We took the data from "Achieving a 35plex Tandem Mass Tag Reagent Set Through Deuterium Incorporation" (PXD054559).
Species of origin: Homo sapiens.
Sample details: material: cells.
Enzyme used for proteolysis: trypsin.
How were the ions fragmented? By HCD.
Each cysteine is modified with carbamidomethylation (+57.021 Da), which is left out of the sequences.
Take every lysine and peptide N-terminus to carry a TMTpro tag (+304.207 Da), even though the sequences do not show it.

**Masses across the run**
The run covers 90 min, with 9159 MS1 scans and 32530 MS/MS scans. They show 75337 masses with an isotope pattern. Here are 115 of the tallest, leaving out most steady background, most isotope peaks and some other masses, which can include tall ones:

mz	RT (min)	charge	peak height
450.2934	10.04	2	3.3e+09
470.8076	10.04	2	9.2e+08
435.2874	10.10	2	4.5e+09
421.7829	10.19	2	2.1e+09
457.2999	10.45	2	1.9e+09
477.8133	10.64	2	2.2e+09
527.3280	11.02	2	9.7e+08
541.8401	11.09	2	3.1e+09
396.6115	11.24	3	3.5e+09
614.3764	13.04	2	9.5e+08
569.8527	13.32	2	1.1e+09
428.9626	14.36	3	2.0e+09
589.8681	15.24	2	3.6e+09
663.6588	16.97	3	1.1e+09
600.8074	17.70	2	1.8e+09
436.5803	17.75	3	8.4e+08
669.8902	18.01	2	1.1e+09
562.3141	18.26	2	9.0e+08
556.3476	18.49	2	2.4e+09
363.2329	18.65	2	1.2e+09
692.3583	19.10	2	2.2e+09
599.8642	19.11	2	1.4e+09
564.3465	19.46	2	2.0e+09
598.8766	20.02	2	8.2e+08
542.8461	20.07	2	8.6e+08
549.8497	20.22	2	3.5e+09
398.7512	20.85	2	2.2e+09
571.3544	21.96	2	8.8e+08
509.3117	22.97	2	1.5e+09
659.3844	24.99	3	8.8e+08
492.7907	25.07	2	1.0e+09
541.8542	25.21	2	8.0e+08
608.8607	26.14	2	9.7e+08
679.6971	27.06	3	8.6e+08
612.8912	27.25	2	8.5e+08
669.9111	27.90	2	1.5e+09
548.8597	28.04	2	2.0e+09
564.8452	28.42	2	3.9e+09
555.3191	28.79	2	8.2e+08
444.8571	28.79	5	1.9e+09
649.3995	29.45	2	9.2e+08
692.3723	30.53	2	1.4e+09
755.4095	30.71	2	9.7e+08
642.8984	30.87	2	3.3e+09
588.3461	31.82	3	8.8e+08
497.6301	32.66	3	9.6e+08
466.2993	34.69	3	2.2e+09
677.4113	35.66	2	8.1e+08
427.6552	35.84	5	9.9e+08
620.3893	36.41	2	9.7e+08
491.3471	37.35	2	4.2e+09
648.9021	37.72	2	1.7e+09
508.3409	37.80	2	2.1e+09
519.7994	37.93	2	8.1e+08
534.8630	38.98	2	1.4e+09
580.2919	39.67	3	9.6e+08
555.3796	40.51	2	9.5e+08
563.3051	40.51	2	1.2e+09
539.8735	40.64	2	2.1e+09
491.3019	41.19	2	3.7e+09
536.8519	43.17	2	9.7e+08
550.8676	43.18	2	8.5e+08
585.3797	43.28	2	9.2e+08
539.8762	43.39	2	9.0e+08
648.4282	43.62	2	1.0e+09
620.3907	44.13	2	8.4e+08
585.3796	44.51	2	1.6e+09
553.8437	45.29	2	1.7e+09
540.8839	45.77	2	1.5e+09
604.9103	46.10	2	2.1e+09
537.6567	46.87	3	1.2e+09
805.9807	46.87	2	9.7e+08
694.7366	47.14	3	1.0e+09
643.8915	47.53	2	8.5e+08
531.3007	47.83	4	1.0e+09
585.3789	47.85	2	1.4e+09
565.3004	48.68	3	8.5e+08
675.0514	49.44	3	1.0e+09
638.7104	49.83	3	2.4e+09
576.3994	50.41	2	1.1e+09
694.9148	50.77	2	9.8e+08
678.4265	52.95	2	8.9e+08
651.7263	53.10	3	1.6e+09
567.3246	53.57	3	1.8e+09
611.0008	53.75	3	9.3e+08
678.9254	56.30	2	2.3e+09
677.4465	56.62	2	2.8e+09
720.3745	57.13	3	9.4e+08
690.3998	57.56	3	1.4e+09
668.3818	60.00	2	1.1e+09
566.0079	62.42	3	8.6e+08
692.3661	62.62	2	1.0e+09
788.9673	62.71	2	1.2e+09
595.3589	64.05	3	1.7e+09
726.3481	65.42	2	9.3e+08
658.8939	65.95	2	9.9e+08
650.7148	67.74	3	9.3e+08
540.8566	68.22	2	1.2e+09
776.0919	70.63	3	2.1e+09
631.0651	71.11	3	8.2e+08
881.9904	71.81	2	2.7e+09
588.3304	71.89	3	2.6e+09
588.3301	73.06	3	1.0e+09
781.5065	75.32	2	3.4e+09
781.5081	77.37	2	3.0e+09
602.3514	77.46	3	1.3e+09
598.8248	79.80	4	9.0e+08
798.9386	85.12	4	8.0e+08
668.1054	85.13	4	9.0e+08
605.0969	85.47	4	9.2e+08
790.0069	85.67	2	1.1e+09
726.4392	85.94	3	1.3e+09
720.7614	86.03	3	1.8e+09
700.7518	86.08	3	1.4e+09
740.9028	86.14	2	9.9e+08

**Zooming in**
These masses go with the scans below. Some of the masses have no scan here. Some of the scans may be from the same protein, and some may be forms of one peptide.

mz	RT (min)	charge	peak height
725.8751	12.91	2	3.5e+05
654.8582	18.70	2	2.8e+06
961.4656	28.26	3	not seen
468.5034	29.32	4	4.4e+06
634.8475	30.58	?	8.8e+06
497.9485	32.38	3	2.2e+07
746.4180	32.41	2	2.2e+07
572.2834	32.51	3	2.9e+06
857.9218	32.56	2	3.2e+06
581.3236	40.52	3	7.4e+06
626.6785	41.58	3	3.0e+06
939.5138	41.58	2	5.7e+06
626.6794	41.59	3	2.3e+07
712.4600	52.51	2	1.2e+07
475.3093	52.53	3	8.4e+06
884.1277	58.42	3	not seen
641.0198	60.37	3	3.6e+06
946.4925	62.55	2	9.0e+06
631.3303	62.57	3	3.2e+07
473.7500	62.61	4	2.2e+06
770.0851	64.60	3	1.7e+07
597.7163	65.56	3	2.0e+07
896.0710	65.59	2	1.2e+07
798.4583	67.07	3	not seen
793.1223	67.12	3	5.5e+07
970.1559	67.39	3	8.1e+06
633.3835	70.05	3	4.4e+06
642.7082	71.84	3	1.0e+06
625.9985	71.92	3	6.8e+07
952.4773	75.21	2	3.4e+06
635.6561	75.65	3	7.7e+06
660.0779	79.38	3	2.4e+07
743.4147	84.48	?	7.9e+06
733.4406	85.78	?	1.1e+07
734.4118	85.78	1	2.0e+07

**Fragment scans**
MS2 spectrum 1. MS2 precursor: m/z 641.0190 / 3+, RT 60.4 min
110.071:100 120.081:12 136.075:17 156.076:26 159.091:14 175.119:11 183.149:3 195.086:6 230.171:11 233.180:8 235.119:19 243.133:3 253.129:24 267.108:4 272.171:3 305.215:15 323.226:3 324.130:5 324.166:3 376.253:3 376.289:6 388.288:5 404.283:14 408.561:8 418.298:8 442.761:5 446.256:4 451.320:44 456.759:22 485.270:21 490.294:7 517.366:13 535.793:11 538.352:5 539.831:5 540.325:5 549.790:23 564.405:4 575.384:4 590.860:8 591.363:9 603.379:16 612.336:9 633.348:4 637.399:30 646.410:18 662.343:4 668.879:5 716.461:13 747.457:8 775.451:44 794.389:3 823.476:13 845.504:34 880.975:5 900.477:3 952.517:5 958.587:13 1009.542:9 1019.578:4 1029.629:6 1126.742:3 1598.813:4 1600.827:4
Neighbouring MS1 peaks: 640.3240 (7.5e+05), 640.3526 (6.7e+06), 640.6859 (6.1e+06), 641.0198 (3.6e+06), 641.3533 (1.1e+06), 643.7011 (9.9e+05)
Fragment assignments:
451.32,y1
637.40,y2
823.48,y3
952.52,y4
1009.54,y5
404.28,b1
517.37,b2
646.41,b3
775.45,b4
456.76,b5 2+
485.27,b6 2+
549.79,b7 2+
376.29,a1
747.46,a4
195.09,internal HG
243.13,internal LE
267.11,internal EH
324.13,internal EHG
110.07,immonium H
159.09,immonium W
305.22,intact tag
Sequence: VLEEHGEWWK
Assignment confidence: almost certain
Competing matches: none in contention
Source protein: Tyrosine-protein kinase Lyn (LYN, P07948)

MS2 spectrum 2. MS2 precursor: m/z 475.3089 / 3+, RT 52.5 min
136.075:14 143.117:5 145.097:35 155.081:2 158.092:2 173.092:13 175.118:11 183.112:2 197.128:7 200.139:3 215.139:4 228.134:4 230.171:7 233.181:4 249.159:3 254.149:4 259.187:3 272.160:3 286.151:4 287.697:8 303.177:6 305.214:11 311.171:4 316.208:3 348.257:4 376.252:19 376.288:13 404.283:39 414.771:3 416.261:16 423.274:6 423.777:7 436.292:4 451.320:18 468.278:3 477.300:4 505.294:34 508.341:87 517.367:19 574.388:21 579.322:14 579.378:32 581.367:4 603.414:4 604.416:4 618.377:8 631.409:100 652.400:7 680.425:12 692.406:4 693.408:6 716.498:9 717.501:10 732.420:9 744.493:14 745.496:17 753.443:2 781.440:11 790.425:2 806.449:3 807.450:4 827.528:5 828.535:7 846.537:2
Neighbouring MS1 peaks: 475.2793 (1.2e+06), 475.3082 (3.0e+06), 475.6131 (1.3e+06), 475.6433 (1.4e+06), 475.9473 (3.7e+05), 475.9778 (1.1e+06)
Fragment assignments:
451.32,y1
508.34,y2
579.38,y3
680.43,y4
404.28,b1
517.37,b2
574.39,b3
631.41,b4
744.49,b5
827.53,b6-H2O
376.29,a1
603.41,a4
716.50,a5
145.10,internal TA-CO
155.08,internal TA-H2O
173.09,internal TA
197.13,internal IT-H2O
215.14,internal IT
228.13,internal LGG
254.15,internal GIT-H2O
272.16,internal GIT
305.21,intact tag
Sequence: VLGGITAGK
Assignment confidence: almost certain
Competing matches: none in contention
Source protein: BLOC-2 complex member HPS6 (HPS6, Q86YV9)

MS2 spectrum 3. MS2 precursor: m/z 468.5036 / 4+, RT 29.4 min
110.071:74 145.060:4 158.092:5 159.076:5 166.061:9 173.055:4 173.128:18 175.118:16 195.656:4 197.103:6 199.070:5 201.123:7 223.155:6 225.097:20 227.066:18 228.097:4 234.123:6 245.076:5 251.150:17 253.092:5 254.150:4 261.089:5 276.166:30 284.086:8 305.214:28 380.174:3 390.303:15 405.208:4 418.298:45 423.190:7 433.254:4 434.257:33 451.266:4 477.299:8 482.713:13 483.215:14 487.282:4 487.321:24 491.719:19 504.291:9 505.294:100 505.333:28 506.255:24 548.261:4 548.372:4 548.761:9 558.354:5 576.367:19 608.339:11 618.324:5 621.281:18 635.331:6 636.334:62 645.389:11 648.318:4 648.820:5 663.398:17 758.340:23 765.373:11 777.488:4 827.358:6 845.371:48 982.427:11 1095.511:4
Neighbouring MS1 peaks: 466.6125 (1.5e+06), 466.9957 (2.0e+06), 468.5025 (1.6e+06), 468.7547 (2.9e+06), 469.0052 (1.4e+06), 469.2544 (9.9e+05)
Fragment assignments:
175.12,y1
276.17,y2
405.21,y3
506.26,y4
621.28,y5
758.34,y6
845.37,y7
423.19,y7 2+
982.43,y8
491.72,y8 2+
1095.51,y9
548.26,y9 2+
648.32,y11 2+
418.30,b1
505.33,b2
576.37,b3
663.40,b4
158.09,y1-NH3
827.36,y7-H2O
482.71,y8-H2O 2+
487.32,b2-H2O
558.35,b3-H2O
645.39,b4-H2O
390.30,a1
548.37,a3
159.08,internal SA
173.13,internal SL-CO
197.10,internal HS-CO
201.12,internal SL
223.16,internal LH-CO
225.10,internal HS
251.15,internal LH
253.09,internal HD
451.27,internal SLLH
110.07,immonium H
305.21,intact tag
483.22,y8-H2O 2+ M+1
648.82,y11 2+ M+1
Sequence: LSASLLHSHDTETR
Assignment confidence: almost certain
Competing matches: none in contention
Source protein: Guanine nucleotide-exchange factor SEC12 (PREB, Q9HCU5)

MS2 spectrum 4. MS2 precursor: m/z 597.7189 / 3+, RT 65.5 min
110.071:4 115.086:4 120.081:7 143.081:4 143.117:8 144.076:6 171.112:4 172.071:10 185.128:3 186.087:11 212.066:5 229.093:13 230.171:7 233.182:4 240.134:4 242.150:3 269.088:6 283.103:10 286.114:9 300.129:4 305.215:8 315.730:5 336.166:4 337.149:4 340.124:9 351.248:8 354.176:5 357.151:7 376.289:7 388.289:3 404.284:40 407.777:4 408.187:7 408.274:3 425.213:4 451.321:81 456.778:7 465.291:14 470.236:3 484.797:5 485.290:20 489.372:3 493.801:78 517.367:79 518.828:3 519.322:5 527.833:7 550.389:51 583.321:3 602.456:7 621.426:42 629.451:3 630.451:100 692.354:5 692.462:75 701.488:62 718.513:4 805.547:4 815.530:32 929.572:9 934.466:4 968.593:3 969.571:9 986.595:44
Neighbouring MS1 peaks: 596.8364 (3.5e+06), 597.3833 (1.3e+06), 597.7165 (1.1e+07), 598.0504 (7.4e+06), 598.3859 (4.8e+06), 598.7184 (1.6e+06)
Fragment assignments:
451.32,y1
550.39,y2
621.43,y3
692.46,y4
805.55,y5
404.28,b1
517.37,b2
630.45,b3
701.49,b4
815.53,b5
929.57,b6
986.60,b7
968.59,b7-H2O
969.57,b7-NH3
376.29,a1
489.37,a2
602.46,a3
115.09,internal AA-CO
143.08,internal AA
143.12,internal GI-CO
144.08,internal NG-CO
171.11,internal GI
172.07,internal NG
185.13,internal IA
186.09,internal AN
229.09,internal NN
242.15,internal GIA
286.11,internal NNG
300.13,internal ANN
357.15,internal ANNG
305.22,intact tag
Sequence: VLIANNGIAAVK
Assignment confidence: almost certain
Competing matches: none in contention
Source protein: Acetyl-CoA carboxylase 1 (ACACA, Q13085) (or a close relative)

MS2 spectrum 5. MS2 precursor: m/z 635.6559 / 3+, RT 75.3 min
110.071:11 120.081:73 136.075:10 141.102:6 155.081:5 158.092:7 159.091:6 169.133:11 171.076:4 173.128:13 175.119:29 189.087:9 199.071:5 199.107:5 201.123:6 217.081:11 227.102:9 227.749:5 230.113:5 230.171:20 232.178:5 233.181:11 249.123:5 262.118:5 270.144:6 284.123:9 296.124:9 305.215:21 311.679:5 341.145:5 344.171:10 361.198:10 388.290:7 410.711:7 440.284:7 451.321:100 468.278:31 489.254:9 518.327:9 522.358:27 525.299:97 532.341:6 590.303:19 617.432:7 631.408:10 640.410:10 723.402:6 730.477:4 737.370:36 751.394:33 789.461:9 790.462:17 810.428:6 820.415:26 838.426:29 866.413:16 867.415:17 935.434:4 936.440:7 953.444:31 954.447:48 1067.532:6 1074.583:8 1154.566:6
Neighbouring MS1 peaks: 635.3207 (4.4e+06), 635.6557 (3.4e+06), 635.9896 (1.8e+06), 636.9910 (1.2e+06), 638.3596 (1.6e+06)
Fragment assignments:
175.12,y1
361.20,y2
489.25,y3
590.30,y4
737.37,y5
866.41,y6
953.44,y7
468.28,b1
525.30,b2
751.39,b4
838.43,b5
158.09,y1-NH3
344.17,y2-NH3
935.43,y7-H2O
820.42,b5-H2O
440.28,a1
723.40,a4
810.43,a5
155.08,internal GP
173.13,internal SL-CO
189.09,internal ES-CO
199.07,internal ES-H2O
199.11,internal PE-CO
201.12,internal SL
217.08,internal ES
227.10,internal PE
230.11,internal TQ
249.12,internal FT
284.12,internal GPE
120.08,immonium F
136.08,immonium Y
159.09,immonium W
305.22,intact tag
867.42,y6 M+1
936.44,y7-H2O M+1
954.45,y7 M+1
Sequence: YGPESLSEFTQWR at M+1
Assignment confidence: almost certain
Competing matches: none in contention
Source protein: Leucine-rich repeat and WD repeat-containing protein 1 (LRWD1, Q9UFC0)

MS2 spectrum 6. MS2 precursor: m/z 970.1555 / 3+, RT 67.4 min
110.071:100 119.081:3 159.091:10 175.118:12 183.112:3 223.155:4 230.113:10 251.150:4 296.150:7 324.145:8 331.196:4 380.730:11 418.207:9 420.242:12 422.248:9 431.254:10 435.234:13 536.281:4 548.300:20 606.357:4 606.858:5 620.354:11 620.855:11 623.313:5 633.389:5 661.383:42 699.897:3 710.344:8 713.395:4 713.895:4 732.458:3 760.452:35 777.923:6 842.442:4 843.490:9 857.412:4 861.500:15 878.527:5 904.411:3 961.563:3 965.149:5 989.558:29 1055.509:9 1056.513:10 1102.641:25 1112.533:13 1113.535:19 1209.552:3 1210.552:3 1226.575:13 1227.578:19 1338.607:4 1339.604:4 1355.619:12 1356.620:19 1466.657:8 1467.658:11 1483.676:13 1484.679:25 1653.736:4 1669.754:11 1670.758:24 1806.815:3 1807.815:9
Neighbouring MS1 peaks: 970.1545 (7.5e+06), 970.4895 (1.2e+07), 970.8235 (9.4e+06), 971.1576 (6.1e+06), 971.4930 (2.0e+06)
Fragment assignments:
175.12,y1
435.23,y3
536.28,y4
623.31,y5
710.34,y6
857.41,y7
1055.51,y9
1112.53,y10
1226.58,y11
1355.62,y12
1483.68,y13
1669.75,y14
1806.82,y15
420.24,b1
548.30,b2
661.38,b3
760.45,b4
861.50,b5
989.56,b6
1102.64,b7
620.35,b8 2+
713.40,b9 2+
418.21,y3-NH3
1209.55,y11-NH3
1466.66,y13-NH3
843.49,b5-H2O
633.39,a3
732.46,a4
961.56,a6
223.16,internal LH-CO
230.11,internal TQ
251.15,internal LH
296.15,internal HW-CO
324.15,internal HW
110.07,immonium H
159.09,immonium W
620.86,b8 2+ M+1
713.90,b9 2+ M+1
1056.51,y9 M+1
1210.55,y11-NH3 M+1
1356.62,y12 M+1
1467.66,y13-NH3 M+1
Sequence: DQLVTQLHWQENGPTFSSTPYR
Assignment confidence: almost certain
Competing matches: none in contention
Source protein: Guanine nucleotide-exchange factor SEC12 (PREB, Q9HCU5)

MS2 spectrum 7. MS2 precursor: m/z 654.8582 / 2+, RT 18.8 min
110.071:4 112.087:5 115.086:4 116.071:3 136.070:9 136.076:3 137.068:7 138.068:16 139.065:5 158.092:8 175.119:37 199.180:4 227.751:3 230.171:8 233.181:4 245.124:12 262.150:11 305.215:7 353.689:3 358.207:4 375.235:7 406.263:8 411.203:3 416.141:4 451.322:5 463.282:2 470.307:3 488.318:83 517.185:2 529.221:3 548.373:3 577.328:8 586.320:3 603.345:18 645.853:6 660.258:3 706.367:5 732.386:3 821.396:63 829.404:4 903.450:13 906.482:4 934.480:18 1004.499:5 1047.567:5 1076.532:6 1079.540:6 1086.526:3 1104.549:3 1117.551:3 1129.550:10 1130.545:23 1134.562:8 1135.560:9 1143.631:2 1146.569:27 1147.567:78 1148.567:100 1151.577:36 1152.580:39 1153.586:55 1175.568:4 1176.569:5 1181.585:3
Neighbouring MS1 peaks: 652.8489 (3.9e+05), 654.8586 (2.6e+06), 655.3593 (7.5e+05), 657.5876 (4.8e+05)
Fragment assignments:
175.12,y1
262.15,y2
375.24,y3
488.32,y4
603.35,y5
732.39,y6
903.45,y8
406.26,b1
463.28,b2
577.33,b3
706.37,b4
821.40,b5
934.48,b6
1047.57,b7
158.09,y1-NH3
245.12,y2-NH3
358.21,y3-NH3
470.31,y4-H2O
586.32,y5-NH3
829.40,y7-NH3
906.48,a6
645.85,precursor-H2O 2+
416.14,internal GNED
112.09,immonium R-NH3
305.22,intact tag
Sequence: TGNEDIISR
Assignment confidence: almost certain
Competing matches: none in contention
Source protein: Fanconi anemia group A protein (FANCA, O15360)

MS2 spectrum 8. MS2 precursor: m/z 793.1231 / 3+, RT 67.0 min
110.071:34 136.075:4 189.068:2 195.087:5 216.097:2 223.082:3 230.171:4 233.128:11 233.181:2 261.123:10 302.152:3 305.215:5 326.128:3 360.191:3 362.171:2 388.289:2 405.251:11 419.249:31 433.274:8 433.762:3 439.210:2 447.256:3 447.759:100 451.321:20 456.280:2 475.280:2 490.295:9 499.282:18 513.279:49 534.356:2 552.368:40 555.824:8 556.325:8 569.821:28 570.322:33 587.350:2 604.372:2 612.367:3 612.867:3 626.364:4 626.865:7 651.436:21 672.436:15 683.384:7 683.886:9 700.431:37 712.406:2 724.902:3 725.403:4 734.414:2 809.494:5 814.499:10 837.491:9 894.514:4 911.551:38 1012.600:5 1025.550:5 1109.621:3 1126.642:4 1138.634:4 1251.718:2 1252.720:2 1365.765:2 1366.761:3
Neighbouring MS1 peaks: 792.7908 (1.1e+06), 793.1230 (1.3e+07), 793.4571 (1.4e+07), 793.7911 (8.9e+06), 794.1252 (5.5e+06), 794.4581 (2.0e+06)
Fragment assignments:
451.32,y1
552.37,y2
651.44,y3
814.50,y4
911.55,y5
456.28,y5 2+
1012.60,y6
1126.64,y7
433.27,b1
490.30,b2
587.35,b3
700.43,b4
837.49,b5
419.25,b5 2+
894.51,b6
447.76,b6 2+
1025.55,b7
513.28,b7 2+
1138.63,b8
569.82,b8 2+
1251.72,b9
626.36,b9 2+
1365.77,b10
683.38,b10 2+
534.36,y2-H2O
1109.62,y7-NH3
570.32,b3-NH3
724.90,b11-H2O 2+
725.40,b11-NH3 2+
672.44,a4
809.49,a5
189.07,internal GM
195.09,internal HG
216.10,internal NT
233.13,internal PY-CO
261.12,internal PY
302.15,internal GML
326.13,internal HGM
360.19,internal PYV
362.17,internal TPY
439.21,internal LHGM
110.07,immonium H
136.08,immonium Y
305.22,intact tag
683.89,b10 2+ M+1
1252.72,b9 M+1
1366.76,b10 M+1
Sequence: QGPLHGMLINTPYVTK
Assignment confidence: almost certain
Competing matches: none in contention
Source protein: Acetyl-CoA carboxylase 1 (ACACA, Q13085)

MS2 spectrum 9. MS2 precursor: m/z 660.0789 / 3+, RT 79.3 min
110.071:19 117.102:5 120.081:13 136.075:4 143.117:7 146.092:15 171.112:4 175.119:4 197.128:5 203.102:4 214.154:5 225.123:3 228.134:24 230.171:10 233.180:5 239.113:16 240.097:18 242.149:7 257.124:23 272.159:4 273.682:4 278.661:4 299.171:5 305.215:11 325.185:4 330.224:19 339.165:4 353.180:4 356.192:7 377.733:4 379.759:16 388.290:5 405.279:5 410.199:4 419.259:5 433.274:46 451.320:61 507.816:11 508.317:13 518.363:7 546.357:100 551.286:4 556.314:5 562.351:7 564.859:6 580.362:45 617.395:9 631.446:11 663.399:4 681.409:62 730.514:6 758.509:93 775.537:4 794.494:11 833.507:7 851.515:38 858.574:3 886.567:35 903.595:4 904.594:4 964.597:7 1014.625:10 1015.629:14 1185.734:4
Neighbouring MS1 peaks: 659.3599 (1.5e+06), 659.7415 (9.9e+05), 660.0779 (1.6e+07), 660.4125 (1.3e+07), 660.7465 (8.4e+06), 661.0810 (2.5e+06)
Fragment assignments:
451.32,y1
580.36,y2
681.41,y3
794.49,y4
851.52,y5
964.60,y6
433.27,b1
546.36,b2
758.51,b4
886.57,b5
1014.63,b6
562.35,y2-H2O
663.40,y3-H2O
833.51,y5-H2O
405.28,a1
518.36,a2
631.45,a3
730.51,a4
858.57,a5
143.12,internal LG-CO
171.11,internal LG
214.15,internal QL-CO
228.13,internal VQ
242.15,internal QL
257.12,internal QQ
272.16,internal GLT
299.17,internal QLG
356.19,internal VQQ
305.22,intact tag
Sequence: QLLVQQLGLTEK
Assignment confidence: almost certain
Competing matches: none in contention
Source protein: Rho guanine nucleotide exchange factor 12 (ARHGEF12, Q9NZN5)

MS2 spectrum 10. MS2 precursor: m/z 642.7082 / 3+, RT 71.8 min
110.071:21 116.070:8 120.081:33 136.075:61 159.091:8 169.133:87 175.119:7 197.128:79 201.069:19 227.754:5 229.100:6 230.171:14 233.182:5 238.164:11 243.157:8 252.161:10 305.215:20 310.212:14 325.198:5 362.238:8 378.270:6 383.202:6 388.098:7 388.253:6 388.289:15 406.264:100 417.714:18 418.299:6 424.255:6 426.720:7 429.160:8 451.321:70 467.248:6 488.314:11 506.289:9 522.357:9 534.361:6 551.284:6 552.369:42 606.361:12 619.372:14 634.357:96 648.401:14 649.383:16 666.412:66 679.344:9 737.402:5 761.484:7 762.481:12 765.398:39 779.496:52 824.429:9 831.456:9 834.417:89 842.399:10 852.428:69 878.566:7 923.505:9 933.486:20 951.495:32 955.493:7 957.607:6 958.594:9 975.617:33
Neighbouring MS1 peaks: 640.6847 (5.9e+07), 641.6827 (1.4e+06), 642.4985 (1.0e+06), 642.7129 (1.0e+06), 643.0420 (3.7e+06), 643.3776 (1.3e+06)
Fragment assignments:
451.32,y1
552.37,y2
666.41,y3
779.50,y4
878.57,y5
975.62,y6
488.31,y6 2+
406.26,b1
634.36,b3
765.40,b4
852.43,b5
951.50,b6
534.36,y2-H2O
648.40,y3-H2O
649.38,y3-NH3
325.20,y3-NH3 2+
761.48,y4-H2O
957.61,y6-H2O
958.59,y6-NH3
834.42,b5-H2O
933.49,b6-H2O
378.27,a1
606.36,a3
737.40,a4
824.43,a5
923.51,a6
169.13,internal VP-CO
197.13,internal VP
229.10,internal PM
310.21,internal PVL
424.26,internal PVLN
305.22,intact tag
Sequence: TPMMSVPVLNTK
Assignment confidence: almost certain
Competing matches: none in contention
Source protein: DNA-directed RNA polymerase I subunit RPA1 (POLR1A, O95602)

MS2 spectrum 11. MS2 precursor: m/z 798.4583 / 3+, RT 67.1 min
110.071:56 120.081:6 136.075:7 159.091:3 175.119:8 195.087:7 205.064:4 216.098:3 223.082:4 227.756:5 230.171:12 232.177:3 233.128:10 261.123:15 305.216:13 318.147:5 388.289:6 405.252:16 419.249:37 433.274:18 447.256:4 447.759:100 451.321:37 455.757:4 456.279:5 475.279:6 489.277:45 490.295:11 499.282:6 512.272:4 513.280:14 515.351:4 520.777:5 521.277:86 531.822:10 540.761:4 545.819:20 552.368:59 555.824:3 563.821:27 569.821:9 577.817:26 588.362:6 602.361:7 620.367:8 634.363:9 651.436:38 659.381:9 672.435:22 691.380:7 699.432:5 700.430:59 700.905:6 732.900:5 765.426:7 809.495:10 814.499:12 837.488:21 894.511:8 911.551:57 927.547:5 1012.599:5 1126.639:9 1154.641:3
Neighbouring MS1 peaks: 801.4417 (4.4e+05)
Compared with scan 8, this peptide measures about 16.01 Da heavier. The peaks in common include that scan's y1, y2, y3, y4, y5, y5 2+, y6 and y7. Moved by the same mass, divided by the ion's charge: scan 8's b7 2+ to 521.28, b8 to 1154.64, b8 2+ to 577.82, b9 2+ to 634.36, b10 2+ to 691.38.
Fragment assignments:
451.32,y1
552.37,y2
651.44,y3
814.50,y4
911.55,y5
456.28,y5 2+
1012.60,y6
1126.64,y7
563.82,y7 2+
620.37,y8 2+
433.27,b1
490.30,b2
700.43,b4
837.49,b5
419.25,b5 2+
894.51,b6
447.76,b6 2+
521.28,b7 2+
1154.64,b8
577.82,b8 2+
634.36,b9 2+
691.38,b10 2+
512.27,b7-H2O 2+
732.90,b11-H2O 2+
672.44,a4
809.50,a5
195.09,internal HG
205.06,internal GM[Oxidation]
216.10,internal NT
233.13,internal PY-CO
261.12,internal PY
318.15,internal GM[Oxidation]L
110.07,immonium H
136.08,immonium Y
305.22,intact tag
Sequence: QGPLHGM[Oxidation]LINTPYVTK
Assignment confidence: almost certain
Competing matches: none in contention
Source protein: Acetyl-CoA carboxylase 1 (ACACA, Q13085)

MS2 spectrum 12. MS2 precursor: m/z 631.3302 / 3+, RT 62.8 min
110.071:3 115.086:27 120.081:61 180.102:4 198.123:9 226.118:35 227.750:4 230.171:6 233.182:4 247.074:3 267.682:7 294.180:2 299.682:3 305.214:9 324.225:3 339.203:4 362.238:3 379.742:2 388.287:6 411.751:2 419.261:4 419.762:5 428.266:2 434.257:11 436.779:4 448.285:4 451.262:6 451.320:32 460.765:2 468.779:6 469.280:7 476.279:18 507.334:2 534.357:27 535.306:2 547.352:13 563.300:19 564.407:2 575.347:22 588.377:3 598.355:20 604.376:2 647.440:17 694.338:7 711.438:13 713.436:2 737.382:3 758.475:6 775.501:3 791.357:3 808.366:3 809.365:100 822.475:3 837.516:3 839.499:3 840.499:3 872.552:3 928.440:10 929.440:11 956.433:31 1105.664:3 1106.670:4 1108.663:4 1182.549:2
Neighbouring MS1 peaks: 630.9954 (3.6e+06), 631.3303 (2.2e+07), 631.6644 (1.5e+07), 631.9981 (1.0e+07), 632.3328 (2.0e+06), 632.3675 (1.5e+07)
Fragment assignments:
451.32,y1
598.36,y2
299.68,y2 2+
711.44,y3
839.50,y4
468.78,y5 2+
434.26,b1
563.30,b2
694.34,b3
809.37,b4
956.43,b5
534.36,y2-CH4SO
267.68,y2-CH4SO 2+
647.44,y3-CH4SO
775.50,y4-CH4SO
822.48,y4-NH3
872.55,y5-CH4SO
436.78,y5-CH4SO 2+
791.36,b4-H2O
535.31,a2
928.44,a5
198.12,internal PQ-CO
226.12,internal PQ
247.07,internal MD
339.20,internal PQL
120.08,immonium F
305.21,intact tag
469.28,y5 2+ M+1
840.50,y4 M+1
929.44,a5 M+1
Sequence: EEMDFPQLM[Oxidation]K
Assignment confidence: almost certain
Competing matches: none in contention
Source protein: Eukaryotic translation initiation factor 3 subunit D (EIF3D, O15371)

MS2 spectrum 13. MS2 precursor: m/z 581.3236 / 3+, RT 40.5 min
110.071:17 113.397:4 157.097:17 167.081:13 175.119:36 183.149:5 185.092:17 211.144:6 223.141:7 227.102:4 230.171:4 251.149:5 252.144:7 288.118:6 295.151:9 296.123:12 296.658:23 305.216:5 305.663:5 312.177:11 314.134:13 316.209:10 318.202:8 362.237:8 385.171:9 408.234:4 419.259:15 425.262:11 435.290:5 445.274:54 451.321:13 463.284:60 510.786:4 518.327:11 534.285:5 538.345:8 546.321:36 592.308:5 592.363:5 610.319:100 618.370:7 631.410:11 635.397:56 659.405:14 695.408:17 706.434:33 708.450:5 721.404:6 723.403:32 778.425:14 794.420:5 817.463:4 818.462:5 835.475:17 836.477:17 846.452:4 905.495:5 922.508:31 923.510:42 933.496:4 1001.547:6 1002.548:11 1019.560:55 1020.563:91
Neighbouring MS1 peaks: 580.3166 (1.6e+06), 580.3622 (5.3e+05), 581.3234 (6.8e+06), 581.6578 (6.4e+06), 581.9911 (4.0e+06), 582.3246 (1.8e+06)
Fragment assignments:
175.12,y1
312.18,y2
425.26,y3
538.35,y4
635.40,y5
318.20,y5 2+
706.43,y6
835.48,y7
922.51,y8
1019.56,y9
362.24,b1
463.28,b2
610.32,b3
723.40,b4
295.15,y2-NH3
408.23,y3-NH3
618.37,y5-NH3
817.46,y7-H2O
1001.55,y9-H2O
445.27,b2-H2O
546.32,b3-CH4SO
592.31,b3-H2O
659.41,b4-CH4SO
435.29,a2
695.41,a4
157.10,internal PS-CO
167.08,internal PS-H2O
183.15,internal IP-CO
185.09,internal PS
211.14,internal IP
251.15,internal LH
288.12,internal SEA
296.12,internal PSE-H2O
314.13,internal PSE
385.17,internal PSEA
110.07,immonium H
305.22,intact tag
836.48,y7 M+1
Sequence: GTM[Oxidation]IPSEAPLLHR
Assignment confidence: almost certain
Competing matches: none in contention
Source protein: Large ribosomal subunit protein uL24m (MRPL24, Q96A35)

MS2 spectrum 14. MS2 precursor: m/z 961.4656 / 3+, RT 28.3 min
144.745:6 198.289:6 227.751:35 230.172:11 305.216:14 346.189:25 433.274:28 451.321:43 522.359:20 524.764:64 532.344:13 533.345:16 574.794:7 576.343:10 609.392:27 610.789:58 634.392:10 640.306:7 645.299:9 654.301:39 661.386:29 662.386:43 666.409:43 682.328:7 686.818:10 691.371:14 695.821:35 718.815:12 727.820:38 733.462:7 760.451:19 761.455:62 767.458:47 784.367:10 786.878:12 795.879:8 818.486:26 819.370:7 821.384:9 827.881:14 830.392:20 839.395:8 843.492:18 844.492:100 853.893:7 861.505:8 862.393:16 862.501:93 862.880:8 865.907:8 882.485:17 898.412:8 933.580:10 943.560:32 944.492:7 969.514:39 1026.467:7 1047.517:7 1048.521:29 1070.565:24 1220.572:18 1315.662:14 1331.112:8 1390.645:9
Fragment assignments:
451.32,y1
522.36,y2
609.39,y3
666.41,y4
767.46,y5
882.49,y6
969.51,y7
1070.57,y8
1315.66,y11
576.34,b2
691.37,b3
346.19,b3 2+
1048.52,b6
524.76,b6 2+
1220.57,b8
610.79,b8 2+
654.30,b9 2+
727.82,b10 2+
784.37,b11 2+
827.88,b12 2+
645.30,b9-H2O 2+
1390.65,b10-CH4SO
718.82,b10-H2O 2+
819.37,b12-NH3 2+
862.39,b13-H2O 2+
862.88,b13-NH3 2+
898.41,b14-NH3 2+
305.22,intact tag
Sequence: RDDIEDGDSM[Oxidation]ISSATSDTGSAK
Assignment confidence: almost certain
Competing matches: none in contention
Source protein: Protein polybromo-1 (PBRM1, Q86U86)

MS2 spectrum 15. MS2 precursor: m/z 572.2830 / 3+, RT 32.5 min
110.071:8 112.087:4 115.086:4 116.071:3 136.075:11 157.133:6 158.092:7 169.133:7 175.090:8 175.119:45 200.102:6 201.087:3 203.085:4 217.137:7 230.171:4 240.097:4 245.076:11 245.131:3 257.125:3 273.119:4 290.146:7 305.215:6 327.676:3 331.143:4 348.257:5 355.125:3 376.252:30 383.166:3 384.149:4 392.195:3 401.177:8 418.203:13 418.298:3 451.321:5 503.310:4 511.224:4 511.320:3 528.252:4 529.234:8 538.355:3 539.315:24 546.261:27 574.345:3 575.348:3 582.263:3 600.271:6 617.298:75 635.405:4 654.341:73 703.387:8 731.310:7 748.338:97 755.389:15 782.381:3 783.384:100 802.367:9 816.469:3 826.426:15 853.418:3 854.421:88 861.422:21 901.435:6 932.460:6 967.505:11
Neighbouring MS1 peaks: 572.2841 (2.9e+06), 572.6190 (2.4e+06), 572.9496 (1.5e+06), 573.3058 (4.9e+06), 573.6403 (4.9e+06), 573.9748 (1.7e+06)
Fragment assignments:
175.12,y1
290.15,y2
418.20,y3
546.26,y4
617.30,y5
748.34,y6
861.42,y7
932.46,y8
376.25,b1
539.32,b2
654.34,b3
783.38,b4
854.42,b5
967.51,b6
158.09,y1-NH3
273.12,y2-NH3
401.18,y3-NH3
528.25,y4-H2O
529.23,y4-NH3
600.27,y5-NH3
731.31,y6-NH3
348.26,a1
511.32,a2
755.39,a4
826.43,a5
175.09,internal MA-CO
200.10,internal AQ
201.09,internal EA
203.09,internal MA
217.14,internal IM-CO
245.08,internal DE
245.13,internal IM
257.13,internal QQ
331.14,internal MAQ
112.09,immonium R-NH3
136.08,immonium Y
305.22,intact tag
Sequence: AYDEAIMAQQDR
Assignment confidence: almost certain
Competing matches: none in contention
Source protein: Ubiquitin thioesterase OTUB1 (OTUB1, Q96FW1)

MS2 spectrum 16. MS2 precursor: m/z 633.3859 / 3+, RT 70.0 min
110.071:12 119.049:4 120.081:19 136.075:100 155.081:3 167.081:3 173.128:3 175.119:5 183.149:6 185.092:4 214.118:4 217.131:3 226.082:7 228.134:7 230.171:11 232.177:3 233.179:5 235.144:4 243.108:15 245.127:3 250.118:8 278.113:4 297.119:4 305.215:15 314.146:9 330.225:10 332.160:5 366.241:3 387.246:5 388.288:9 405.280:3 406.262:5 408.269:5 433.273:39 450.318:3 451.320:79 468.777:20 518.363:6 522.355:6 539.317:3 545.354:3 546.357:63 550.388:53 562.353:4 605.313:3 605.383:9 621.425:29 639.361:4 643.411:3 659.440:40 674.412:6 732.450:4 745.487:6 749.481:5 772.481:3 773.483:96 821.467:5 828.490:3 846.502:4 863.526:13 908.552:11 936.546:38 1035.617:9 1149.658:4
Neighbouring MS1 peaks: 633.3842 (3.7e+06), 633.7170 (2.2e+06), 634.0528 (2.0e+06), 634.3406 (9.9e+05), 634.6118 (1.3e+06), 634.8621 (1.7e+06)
Fragment assignments:
451.32,y1
550.39,y2
621.43,y3
749.48,y4
863.53,y5
433.27,b1
546.36,b2
659.44,b3
773.48,b4
936.55,b5
1035.62,b6
1149.66,b7
732.45,y4-NH3
846.50,y5-NH3
405.28,a1
518.36,a2
745.49,a4
908.55,a5
214.12,internal VN
228.13,internal LN
243.11,internal NQ
250.12,internal NY-CO
278.11,internal NY
314.15,internal NQA
136.08,immonium Y
305.22,intact tag
Sequence: QILNYVNQAVK
Assignment confidence: almost certain
Competing matches: none in contention
Source protein: Rho guanine nucleotide exchange factor 12 (ARHGEF12, Q9NZN5)

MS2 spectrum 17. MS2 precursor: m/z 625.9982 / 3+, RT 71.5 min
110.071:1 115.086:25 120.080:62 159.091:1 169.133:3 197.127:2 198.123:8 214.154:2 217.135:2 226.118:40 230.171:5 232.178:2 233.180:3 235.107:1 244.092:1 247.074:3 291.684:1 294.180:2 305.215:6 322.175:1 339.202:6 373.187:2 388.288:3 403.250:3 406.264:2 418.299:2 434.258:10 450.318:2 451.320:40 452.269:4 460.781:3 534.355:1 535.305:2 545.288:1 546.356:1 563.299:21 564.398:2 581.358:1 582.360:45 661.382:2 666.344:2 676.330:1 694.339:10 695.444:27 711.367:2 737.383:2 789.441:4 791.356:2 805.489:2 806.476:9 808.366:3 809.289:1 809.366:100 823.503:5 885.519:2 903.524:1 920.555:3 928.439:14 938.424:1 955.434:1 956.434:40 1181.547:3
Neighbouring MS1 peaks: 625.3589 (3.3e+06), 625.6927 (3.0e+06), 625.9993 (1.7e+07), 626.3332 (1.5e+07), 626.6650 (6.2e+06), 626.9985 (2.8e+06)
Against scan 12, the neutral mass is about 16.00 Da lighter. The peaks in common include that scan's b1, b2, b3, b4, b5 and y1. Moved by the same mass, divided by the ion's charge: that scan's y2 to 582.36, y2 2+ to 291.68, y3 to 695.44, y4 to 823.50, y5 2+ to 460.78.
Fragment assignments:
451.32,y1
582.36,y2
291.68,y2 2+
695.44,y3
823.50,y4
920.56,y5
460.78,y5 2+
434.26,b1
563.30,b2
694.34,b3
809.37,b4
956.43,b5
1181.55,b7
805.49,y4-H2O
806.48,y4-NH3
903.52,y5-NH3
452.27,y5-NH3 2+
545.29,b2-H2O
676.33,b3-H2O
791.36,b4-H2O
938.42,b5-H2O
406.26,a1
535.31,a2
666.34,a3
928.44,a5
198.12,internal PQ-CO
226.12,internal PQ
247.07,internal MD
339.20,internal PQL
373.19,internal FPQ
120.08,immonium F
305.22,intact tag
Sequence: EEMDFPQLMK
Assignment confidence: almost certain
Competing matches: none in contention
Source protein: Eukaryotic translation initiation factor 3 subunit D (EIF3D, O15371)

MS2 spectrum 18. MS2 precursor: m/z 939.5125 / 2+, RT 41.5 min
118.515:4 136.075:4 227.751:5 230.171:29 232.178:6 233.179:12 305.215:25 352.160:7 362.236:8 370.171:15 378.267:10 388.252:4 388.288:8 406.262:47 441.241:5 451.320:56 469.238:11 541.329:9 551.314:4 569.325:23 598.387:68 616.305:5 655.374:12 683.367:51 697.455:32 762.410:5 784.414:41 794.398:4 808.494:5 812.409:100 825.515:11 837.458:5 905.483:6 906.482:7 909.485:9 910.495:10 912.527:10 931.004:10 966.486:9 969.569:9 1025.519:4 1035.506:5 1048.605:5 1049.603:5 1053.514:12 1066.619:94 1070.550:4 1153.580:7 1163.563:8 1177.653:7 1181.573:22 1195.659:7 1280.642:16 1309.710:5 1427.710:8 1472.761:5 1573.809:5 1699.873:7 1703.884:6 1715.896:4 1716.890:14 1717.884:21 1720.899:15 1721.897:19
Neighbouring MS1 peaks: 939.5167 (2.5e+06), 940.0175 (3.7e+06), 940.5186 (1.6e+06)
Fragment assignments:
451.32,y1
598.39,y2
697.46,y3
825.52,y4
969.57,y6
1066.62,y7
1195.66,y8
1309.71,y9
1472.76,y10
406.26,b1
569.33,b2
683.37,b3
812.41,b4
966.49,b6
1053.51,b7
1181.57,b8
1280.64,b9
1427.71,b10
808.49,y4-NH3
1048.61,y7-H2O
1049.60,y7-NH3
1177.65,y8-H2O
551.31,b2-H2O
794.40,b4-H2O
1035.51,b7-H2O
1163.56,b8-H2O
378.27,a1
541.33,a2
655.37,a3
784.41,a4
1025.52,a7
1153.58,a8
931.00,precursor-NH3 2+
370.17,internal PGSQ
469.24,internal PGSQV
616.31,internal PGSQVF
136.08,immonium Y
305.22,intact tag
Sequence: TYNEPGSQVFK
Assignment confidence: almost certain
Competing matches: none in contention
Source protein: Protein polybromo-1 (PBRM1, Q86U86)

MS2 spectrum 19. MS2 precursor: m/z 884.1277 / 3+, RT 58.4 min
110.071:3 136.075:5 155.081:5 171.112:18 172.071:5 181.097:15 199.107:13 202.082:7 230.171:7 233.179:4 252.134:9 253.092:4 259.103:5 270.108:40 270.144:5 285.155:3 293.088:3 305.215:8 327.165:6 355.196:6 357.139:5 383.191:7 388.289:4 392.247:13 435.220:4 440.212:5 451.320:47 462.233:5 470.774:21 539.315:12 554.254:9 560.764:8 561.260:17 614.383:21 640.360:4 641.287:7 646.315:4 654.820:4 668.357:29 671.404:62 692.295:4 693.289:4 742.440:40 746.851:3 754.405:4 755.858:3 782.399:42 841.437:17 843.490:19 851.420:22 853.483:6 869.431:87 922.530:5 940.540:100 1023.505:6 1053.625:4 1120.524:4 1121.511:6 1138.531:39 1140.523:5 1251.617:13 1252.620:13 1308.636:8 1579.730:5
Fragment assignments:
451.32,y1
614.38,y2
671.40,y3
742.44,y4
843.49,y5
940.54,y6
470.77,y6 2+
1053.63,y7
392.25,b1
539.32,b2
668.36,b3
782.40,b4
869.43,b5
1023.51,b7
1138.53,b8
1251.62,b9
1308.64,b10
922.53,y6-H2O
851.42,b5-H2O
1120.52,b8-H2O
1121.51,b8-NH3
1579.73,b13-NH3
640.36,a3
754.41,a4
841.44,a5
155.08,internal PG
171.11,internal LG
172.07,internal GN
181.10,internal PT-H2O
199.11,internal PT
202.08,internal NS
252.13,internal PTA-H2O
259.10,internal GNS
270.11,internal PGD
270.14,internal PTA
285.16,internal LGN
327.17,internal PTAG
357.14,internal SPGD
383.19,internal PGDL
440.21,internal PGDLG
554.25,internal PGDLGN
136.08,immonium Y
305.22,intact tag
1252.62,b9 M+1
Sequence: SFENSPGDLGNSSLPTAGYK at M+1
Assignment confidence: highly likely
Competing matches: none in contention
Source protein: Protein AF-10 (MLLT10, P55197)

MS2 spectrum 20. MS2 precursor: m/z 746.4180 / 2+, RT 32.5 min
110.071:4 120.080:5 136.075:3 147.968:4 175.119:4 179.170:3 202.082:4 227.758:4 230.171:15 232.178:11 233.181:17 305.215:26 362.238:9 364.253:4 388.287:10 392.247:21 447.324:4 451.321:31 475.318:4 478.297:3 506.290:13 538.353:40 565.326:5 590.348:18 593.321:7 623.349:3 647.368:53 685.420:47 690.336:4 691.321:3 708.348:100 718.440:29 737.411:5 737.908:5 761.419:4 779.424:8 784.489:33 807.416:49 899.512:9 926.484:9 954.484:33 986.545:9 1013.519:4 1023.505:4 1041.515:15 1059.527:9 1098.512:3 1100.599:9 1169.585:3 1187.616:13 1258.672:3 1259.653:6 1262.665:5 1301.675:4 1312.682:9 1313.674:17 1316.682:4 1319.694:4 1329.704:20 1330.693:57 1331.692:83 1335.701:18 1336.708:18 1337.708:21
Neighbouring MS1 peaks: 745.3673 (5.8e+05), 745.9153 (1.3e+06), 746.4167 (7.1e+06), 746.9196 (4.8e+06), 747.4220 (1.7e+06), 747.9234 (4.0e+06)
Fragment assignments:
451.32,y1
538.35,y2
685.42,y3
784.49,y4
899.51,y5
986.55,y6
1100.60,y7
392.25,b1
506.29,b2
593.32,b3
708.35,b4
807.42,b5
954.48,b6
1041.52,b7
690.34,b4-H2O
691.32,b4-NH3
1023.51,b7-H2O
364.25,a1
478.30,a2
565.33,a3
779.42,a5
926.48,a6
1013.52,a7
737.41,precursor-H2O 2+
737.91,precursor-NH3 2+
202.08,internal NS
120.08,immonium F
305.22,intact tag
Sequence: SNSDVFSK
Assignment confidence: almost certain
Competing matches: none in contention
Source protein: Protein disulfide-isomerase (P4HB, P07237)

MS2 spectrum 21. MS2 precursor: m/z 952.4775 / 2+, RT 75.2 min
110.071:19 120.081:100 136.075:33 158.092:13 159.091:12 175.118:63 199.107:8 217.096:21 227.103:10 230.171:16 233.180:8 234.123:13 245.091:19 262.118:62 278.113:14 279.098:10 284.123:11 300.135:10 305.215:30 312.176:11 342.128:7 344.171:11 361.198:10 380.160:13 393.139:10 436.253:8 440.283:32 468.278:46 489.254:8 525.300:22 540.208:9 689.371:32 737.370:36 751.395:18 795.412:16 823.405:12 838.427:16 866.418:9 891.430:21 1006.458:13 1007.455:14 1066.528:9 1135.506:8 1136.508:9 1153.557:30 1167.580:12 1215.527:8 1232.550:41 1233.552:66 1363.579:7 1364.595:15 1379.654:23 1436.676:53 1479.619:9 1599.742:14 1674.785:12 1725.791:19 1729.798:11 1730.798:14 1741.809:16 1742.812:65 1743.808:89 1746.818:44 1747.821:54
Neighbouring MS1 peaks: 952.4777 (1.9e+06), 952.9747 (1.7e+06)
Fragment assignments:
175.12,y1
361.20,y2
489.25,y3
737.37,y5
866.42,y6
1066.53,y8
1153.56,y9
1379.65,y11
1436.68,y12
468.28,b1
525.30,b2
751.40,b4
838.43,b5
1167.58,b8
158.09,y1-NH3
344.17,y2-NH3
440.28,a1
284.12,internal GPE
120.08,immonium F
136.08,immonium Y
159.09,immonium W
305.22,intact tag
Sequence: YGPESLSEFTQWR
Assignment confidence: almost certain
Competing matches: none in contention
Source protein: Leucine-rich repeat and WD repeat-containing protein 1 (LRWD1, Q9UFC0)

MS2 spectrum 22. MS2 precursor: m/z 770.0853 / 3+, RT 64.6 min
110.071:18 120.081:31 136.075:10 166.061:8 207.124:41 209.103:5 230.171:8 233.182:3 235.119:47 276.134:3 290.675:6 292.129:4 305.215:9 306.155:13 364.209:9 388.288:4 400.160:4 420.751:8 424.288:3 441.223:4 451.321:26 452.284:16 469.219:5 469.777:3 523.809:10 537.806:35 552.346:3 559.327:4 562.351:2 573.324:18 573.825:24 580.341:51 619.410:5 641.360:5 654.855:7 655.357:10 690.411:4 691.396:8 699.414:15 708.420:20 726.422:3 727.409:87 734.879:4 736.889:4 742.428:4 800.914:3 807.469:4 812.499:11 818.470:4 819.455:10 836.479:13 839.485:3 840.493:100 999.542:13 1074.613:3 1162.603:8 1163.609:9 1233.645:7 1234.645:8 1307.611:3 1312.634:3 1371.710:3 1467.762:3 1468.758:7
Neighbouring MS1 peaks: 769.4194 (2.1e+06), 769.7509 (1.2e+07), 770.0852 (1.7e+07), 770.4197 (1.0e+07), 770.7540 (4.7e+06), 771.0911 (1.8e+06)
Fragment assignments:
451.32,y1
708.42,y3
836.48,y4
999.54,y5
1162.60,y6
1233.65,y7
1467.76,y9
452.28,b1
580.34,b2
727.41,b3
840.49,b4
1074.61,b6
537.81,b6 2+
573.32,b7 2+
654.86,b8 2+
562.35,y2-H2O
690.41,y3-H2O
691.40,y3-NH3
818.47,y4-H2O
819.46,y4-NH3
424.29,a1
552.35,a2
699.41,a3
812.50,a4
207.12,internal PH-CO
209.10,internal HA
235.12,internal PH
276.13,internal QF
292.13,internal YQ
306.16,internal PHA
469.22,internal PHAY
110.07,immonium H
120.08,immonium F
136.08,immonium Y
305.22,intact tag
573.83,b7 2+ M+1
655.36,b8 2+ M+1
1163.61,y6 M+1
1234.65,y7 M+1
1468.76,y9 M+1
Sequence: FQFLPHAYYQQEK at M+1
Assignment confidence: almost certain
Competing matches: none in contention
Source protein: DNA-directed RNA polymerase I subunit RPA1 (POLR1A, O95602)

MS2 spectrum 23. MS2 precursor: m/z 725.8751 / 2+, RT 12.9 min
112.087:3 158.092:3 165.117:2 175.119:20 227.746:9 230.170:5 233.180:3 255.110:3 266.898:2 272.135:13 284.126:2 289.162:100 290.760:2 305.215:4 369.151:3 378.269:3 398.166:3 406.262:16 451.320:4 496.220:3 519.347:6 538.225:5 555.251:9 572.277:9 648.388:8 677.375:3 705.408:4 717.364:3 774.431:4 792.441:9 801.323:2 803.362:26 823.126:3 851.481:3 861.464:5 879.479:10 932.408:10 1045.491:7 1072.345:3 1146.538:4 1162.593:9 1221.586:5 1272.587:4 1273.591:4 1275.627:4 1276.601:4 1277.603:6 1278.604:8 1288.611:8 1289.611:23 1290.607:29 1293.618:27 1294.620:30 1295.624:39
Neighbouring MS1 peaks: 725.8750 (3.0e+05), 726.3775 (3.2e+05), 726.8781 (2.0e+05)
Fragment assignments:
175.12,y1
289.16,y2
572.28,y5
803.36,y8
932.41,y9
1045.49,y10
406.26,b1
519.35,b2
648.39,b3
705.41,b4
792.44,b5
879.48,b6
1162.59,b9
158.09,y1-NH3
272.14,y2-NH3
555.25,y5-NH3
774.43,b5-H2O
861.46,b6-H2O
378.27,a1
851.48,a6
717.36,precursor-NH3 2+
284.13,internal PAD
398.17,internal PADN
112.09,immonium R-NH3
305.22,intact tag
Sequence: TIEGSSPADNR
Assignment confidence: almost certain
Competing matches: none in contention
Source protein: Phosphatidylinositol-3,5-bisphosphate 3-phosphatase MTMR6 (MTMR6, Q9Y217)

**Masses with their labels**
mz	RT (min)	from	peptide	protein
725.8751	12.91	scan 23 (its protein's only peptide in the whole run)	TIEGSSPADNR	MTMR6 (rests on one peptide)
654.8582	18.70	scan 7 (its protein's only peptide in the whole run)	TGNEDIISR	FANCA (rests on one peptide)
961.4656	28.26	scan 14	RDDIEDGDSM[Oxidation]ISSATSDTGSAK	PBRM1
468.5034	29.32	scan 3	LSASLLHSHDTETR	PREB
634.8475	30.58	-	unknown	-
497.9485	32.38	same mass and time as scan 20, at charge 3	SNSDVFSK	P4HB
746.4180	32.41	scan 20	SNSDVFSK	P4HB
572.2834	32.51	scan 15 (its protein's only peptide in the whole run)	AYDEAIMAQQDR	OTUB1 (rests on one peptide)
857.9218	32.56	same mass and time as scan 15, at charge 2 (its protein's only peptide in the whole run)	AYDEAIMAQQDR	OTUB1 (rests on one peptide)
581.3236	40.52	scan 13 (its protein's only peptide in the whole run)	GTM[Oxidation]IPSEAPLLHR	MRPL24 (rests on one peptide)
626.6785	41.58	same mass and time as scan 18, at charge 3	TYNEPGSQVFK	PBRM1
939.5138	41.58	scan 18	TYNEPGSQVFK	PBRM1
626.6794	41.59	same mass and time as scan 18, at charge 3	TYNEPGSQVFK	PBRM1
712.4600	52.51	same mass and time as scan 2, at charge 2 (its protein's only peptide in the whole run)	VLGGITAGK	HPS6 (rests on one peptide)
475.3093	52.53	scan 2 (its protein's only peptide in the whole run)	VLGGITAGK	HPS6 (rests on one peptide)
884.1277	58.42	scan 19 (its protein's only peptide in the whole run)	SFENSPGDLGNSSLPTAGYK at M+1	MLLT10 (rests on one peptide)
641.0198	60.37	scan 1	VLEEHGEWWK	LYN
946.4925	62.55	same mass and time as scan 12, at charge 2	EEMDFPQLM[Oxidation]K	EIF3D
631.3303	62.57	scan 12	EEMDFPQLM[Oxidation]K	EIF3D
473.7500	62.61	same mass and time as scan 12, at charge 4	EEMDFPQLM[Oxidation]K	EIF3D
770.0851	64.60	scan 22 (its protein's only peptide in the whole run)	FQFLPHAYYQQEK at M+1	POLR1A (rests on one peptide)
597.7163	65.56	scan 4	VLIANNGIAAVK	ACACA (or a close relative)
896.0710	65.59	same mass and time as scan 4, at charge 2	VLIANNGIAAVK	ACACA (or a close relative)
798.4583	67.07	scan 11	QGPLHGM[Oxidation]LINTPYVTK	ACACA
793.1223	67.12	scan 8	QGPLHGMLINTPYVTK	ACACA
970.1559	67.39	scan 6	DQLVTQLHWQENGPTFSSTPYR	PREB
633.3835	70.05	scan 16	QILNYVNQAVK	ARHGEF12
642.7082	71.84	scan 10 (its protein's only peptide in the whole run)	TPMMSVPVLNTK	POLR1A (rests on one peptide)
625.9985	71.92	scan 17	EEMDFPQLMK	EIF3D
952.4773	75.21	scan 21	YGPESLSEFTQWR	LRWD1
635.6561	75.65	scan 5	YGPESLSEFTQWR at M+1	LRWD1
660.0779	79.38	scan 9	QLLVQQLGLTEK	ARHGEF12
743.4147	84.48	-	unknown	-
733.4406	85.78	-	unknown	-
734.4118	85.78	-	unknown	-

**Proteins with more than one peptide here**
- Scans 3 and 6: 2 peptides of Guanine nucleotide-exchange factor SEC12 (PREB, Q9HCU5). These scans cover residues 57-70 and 225-246 of its 417 residues.
- Scans 4, 8 and 11: 2 peptides of Acetyl-CoA carboxylase 1 (ACACA, Q13085). These scans cover residues 121-132 and 1565-1580 of its 2346 residues. 1 of the peptides could also come from a close relative.
- Scans 9 and 16: 2 peptides of Rho guanine nucleotide exchange factor 12 (ARHGEF12, Q9NZN5). These scans cover residues 969-979 and 1261-1272 of its 1544 residues.
- Scans 10 and 22: 2 peptides of DNA-directed RNA polymerase I subunit RPA1 (POLR1A, O95602). These scans cover residues 1261-1272 and 1319-1331 of its 1720 residues.
- Scans 14 and 18: 2 peptides of Protein polybromo-1 (PBRM1, Q86U86). These scans cover residues 261-271 and 490-511 of its 1689 residues.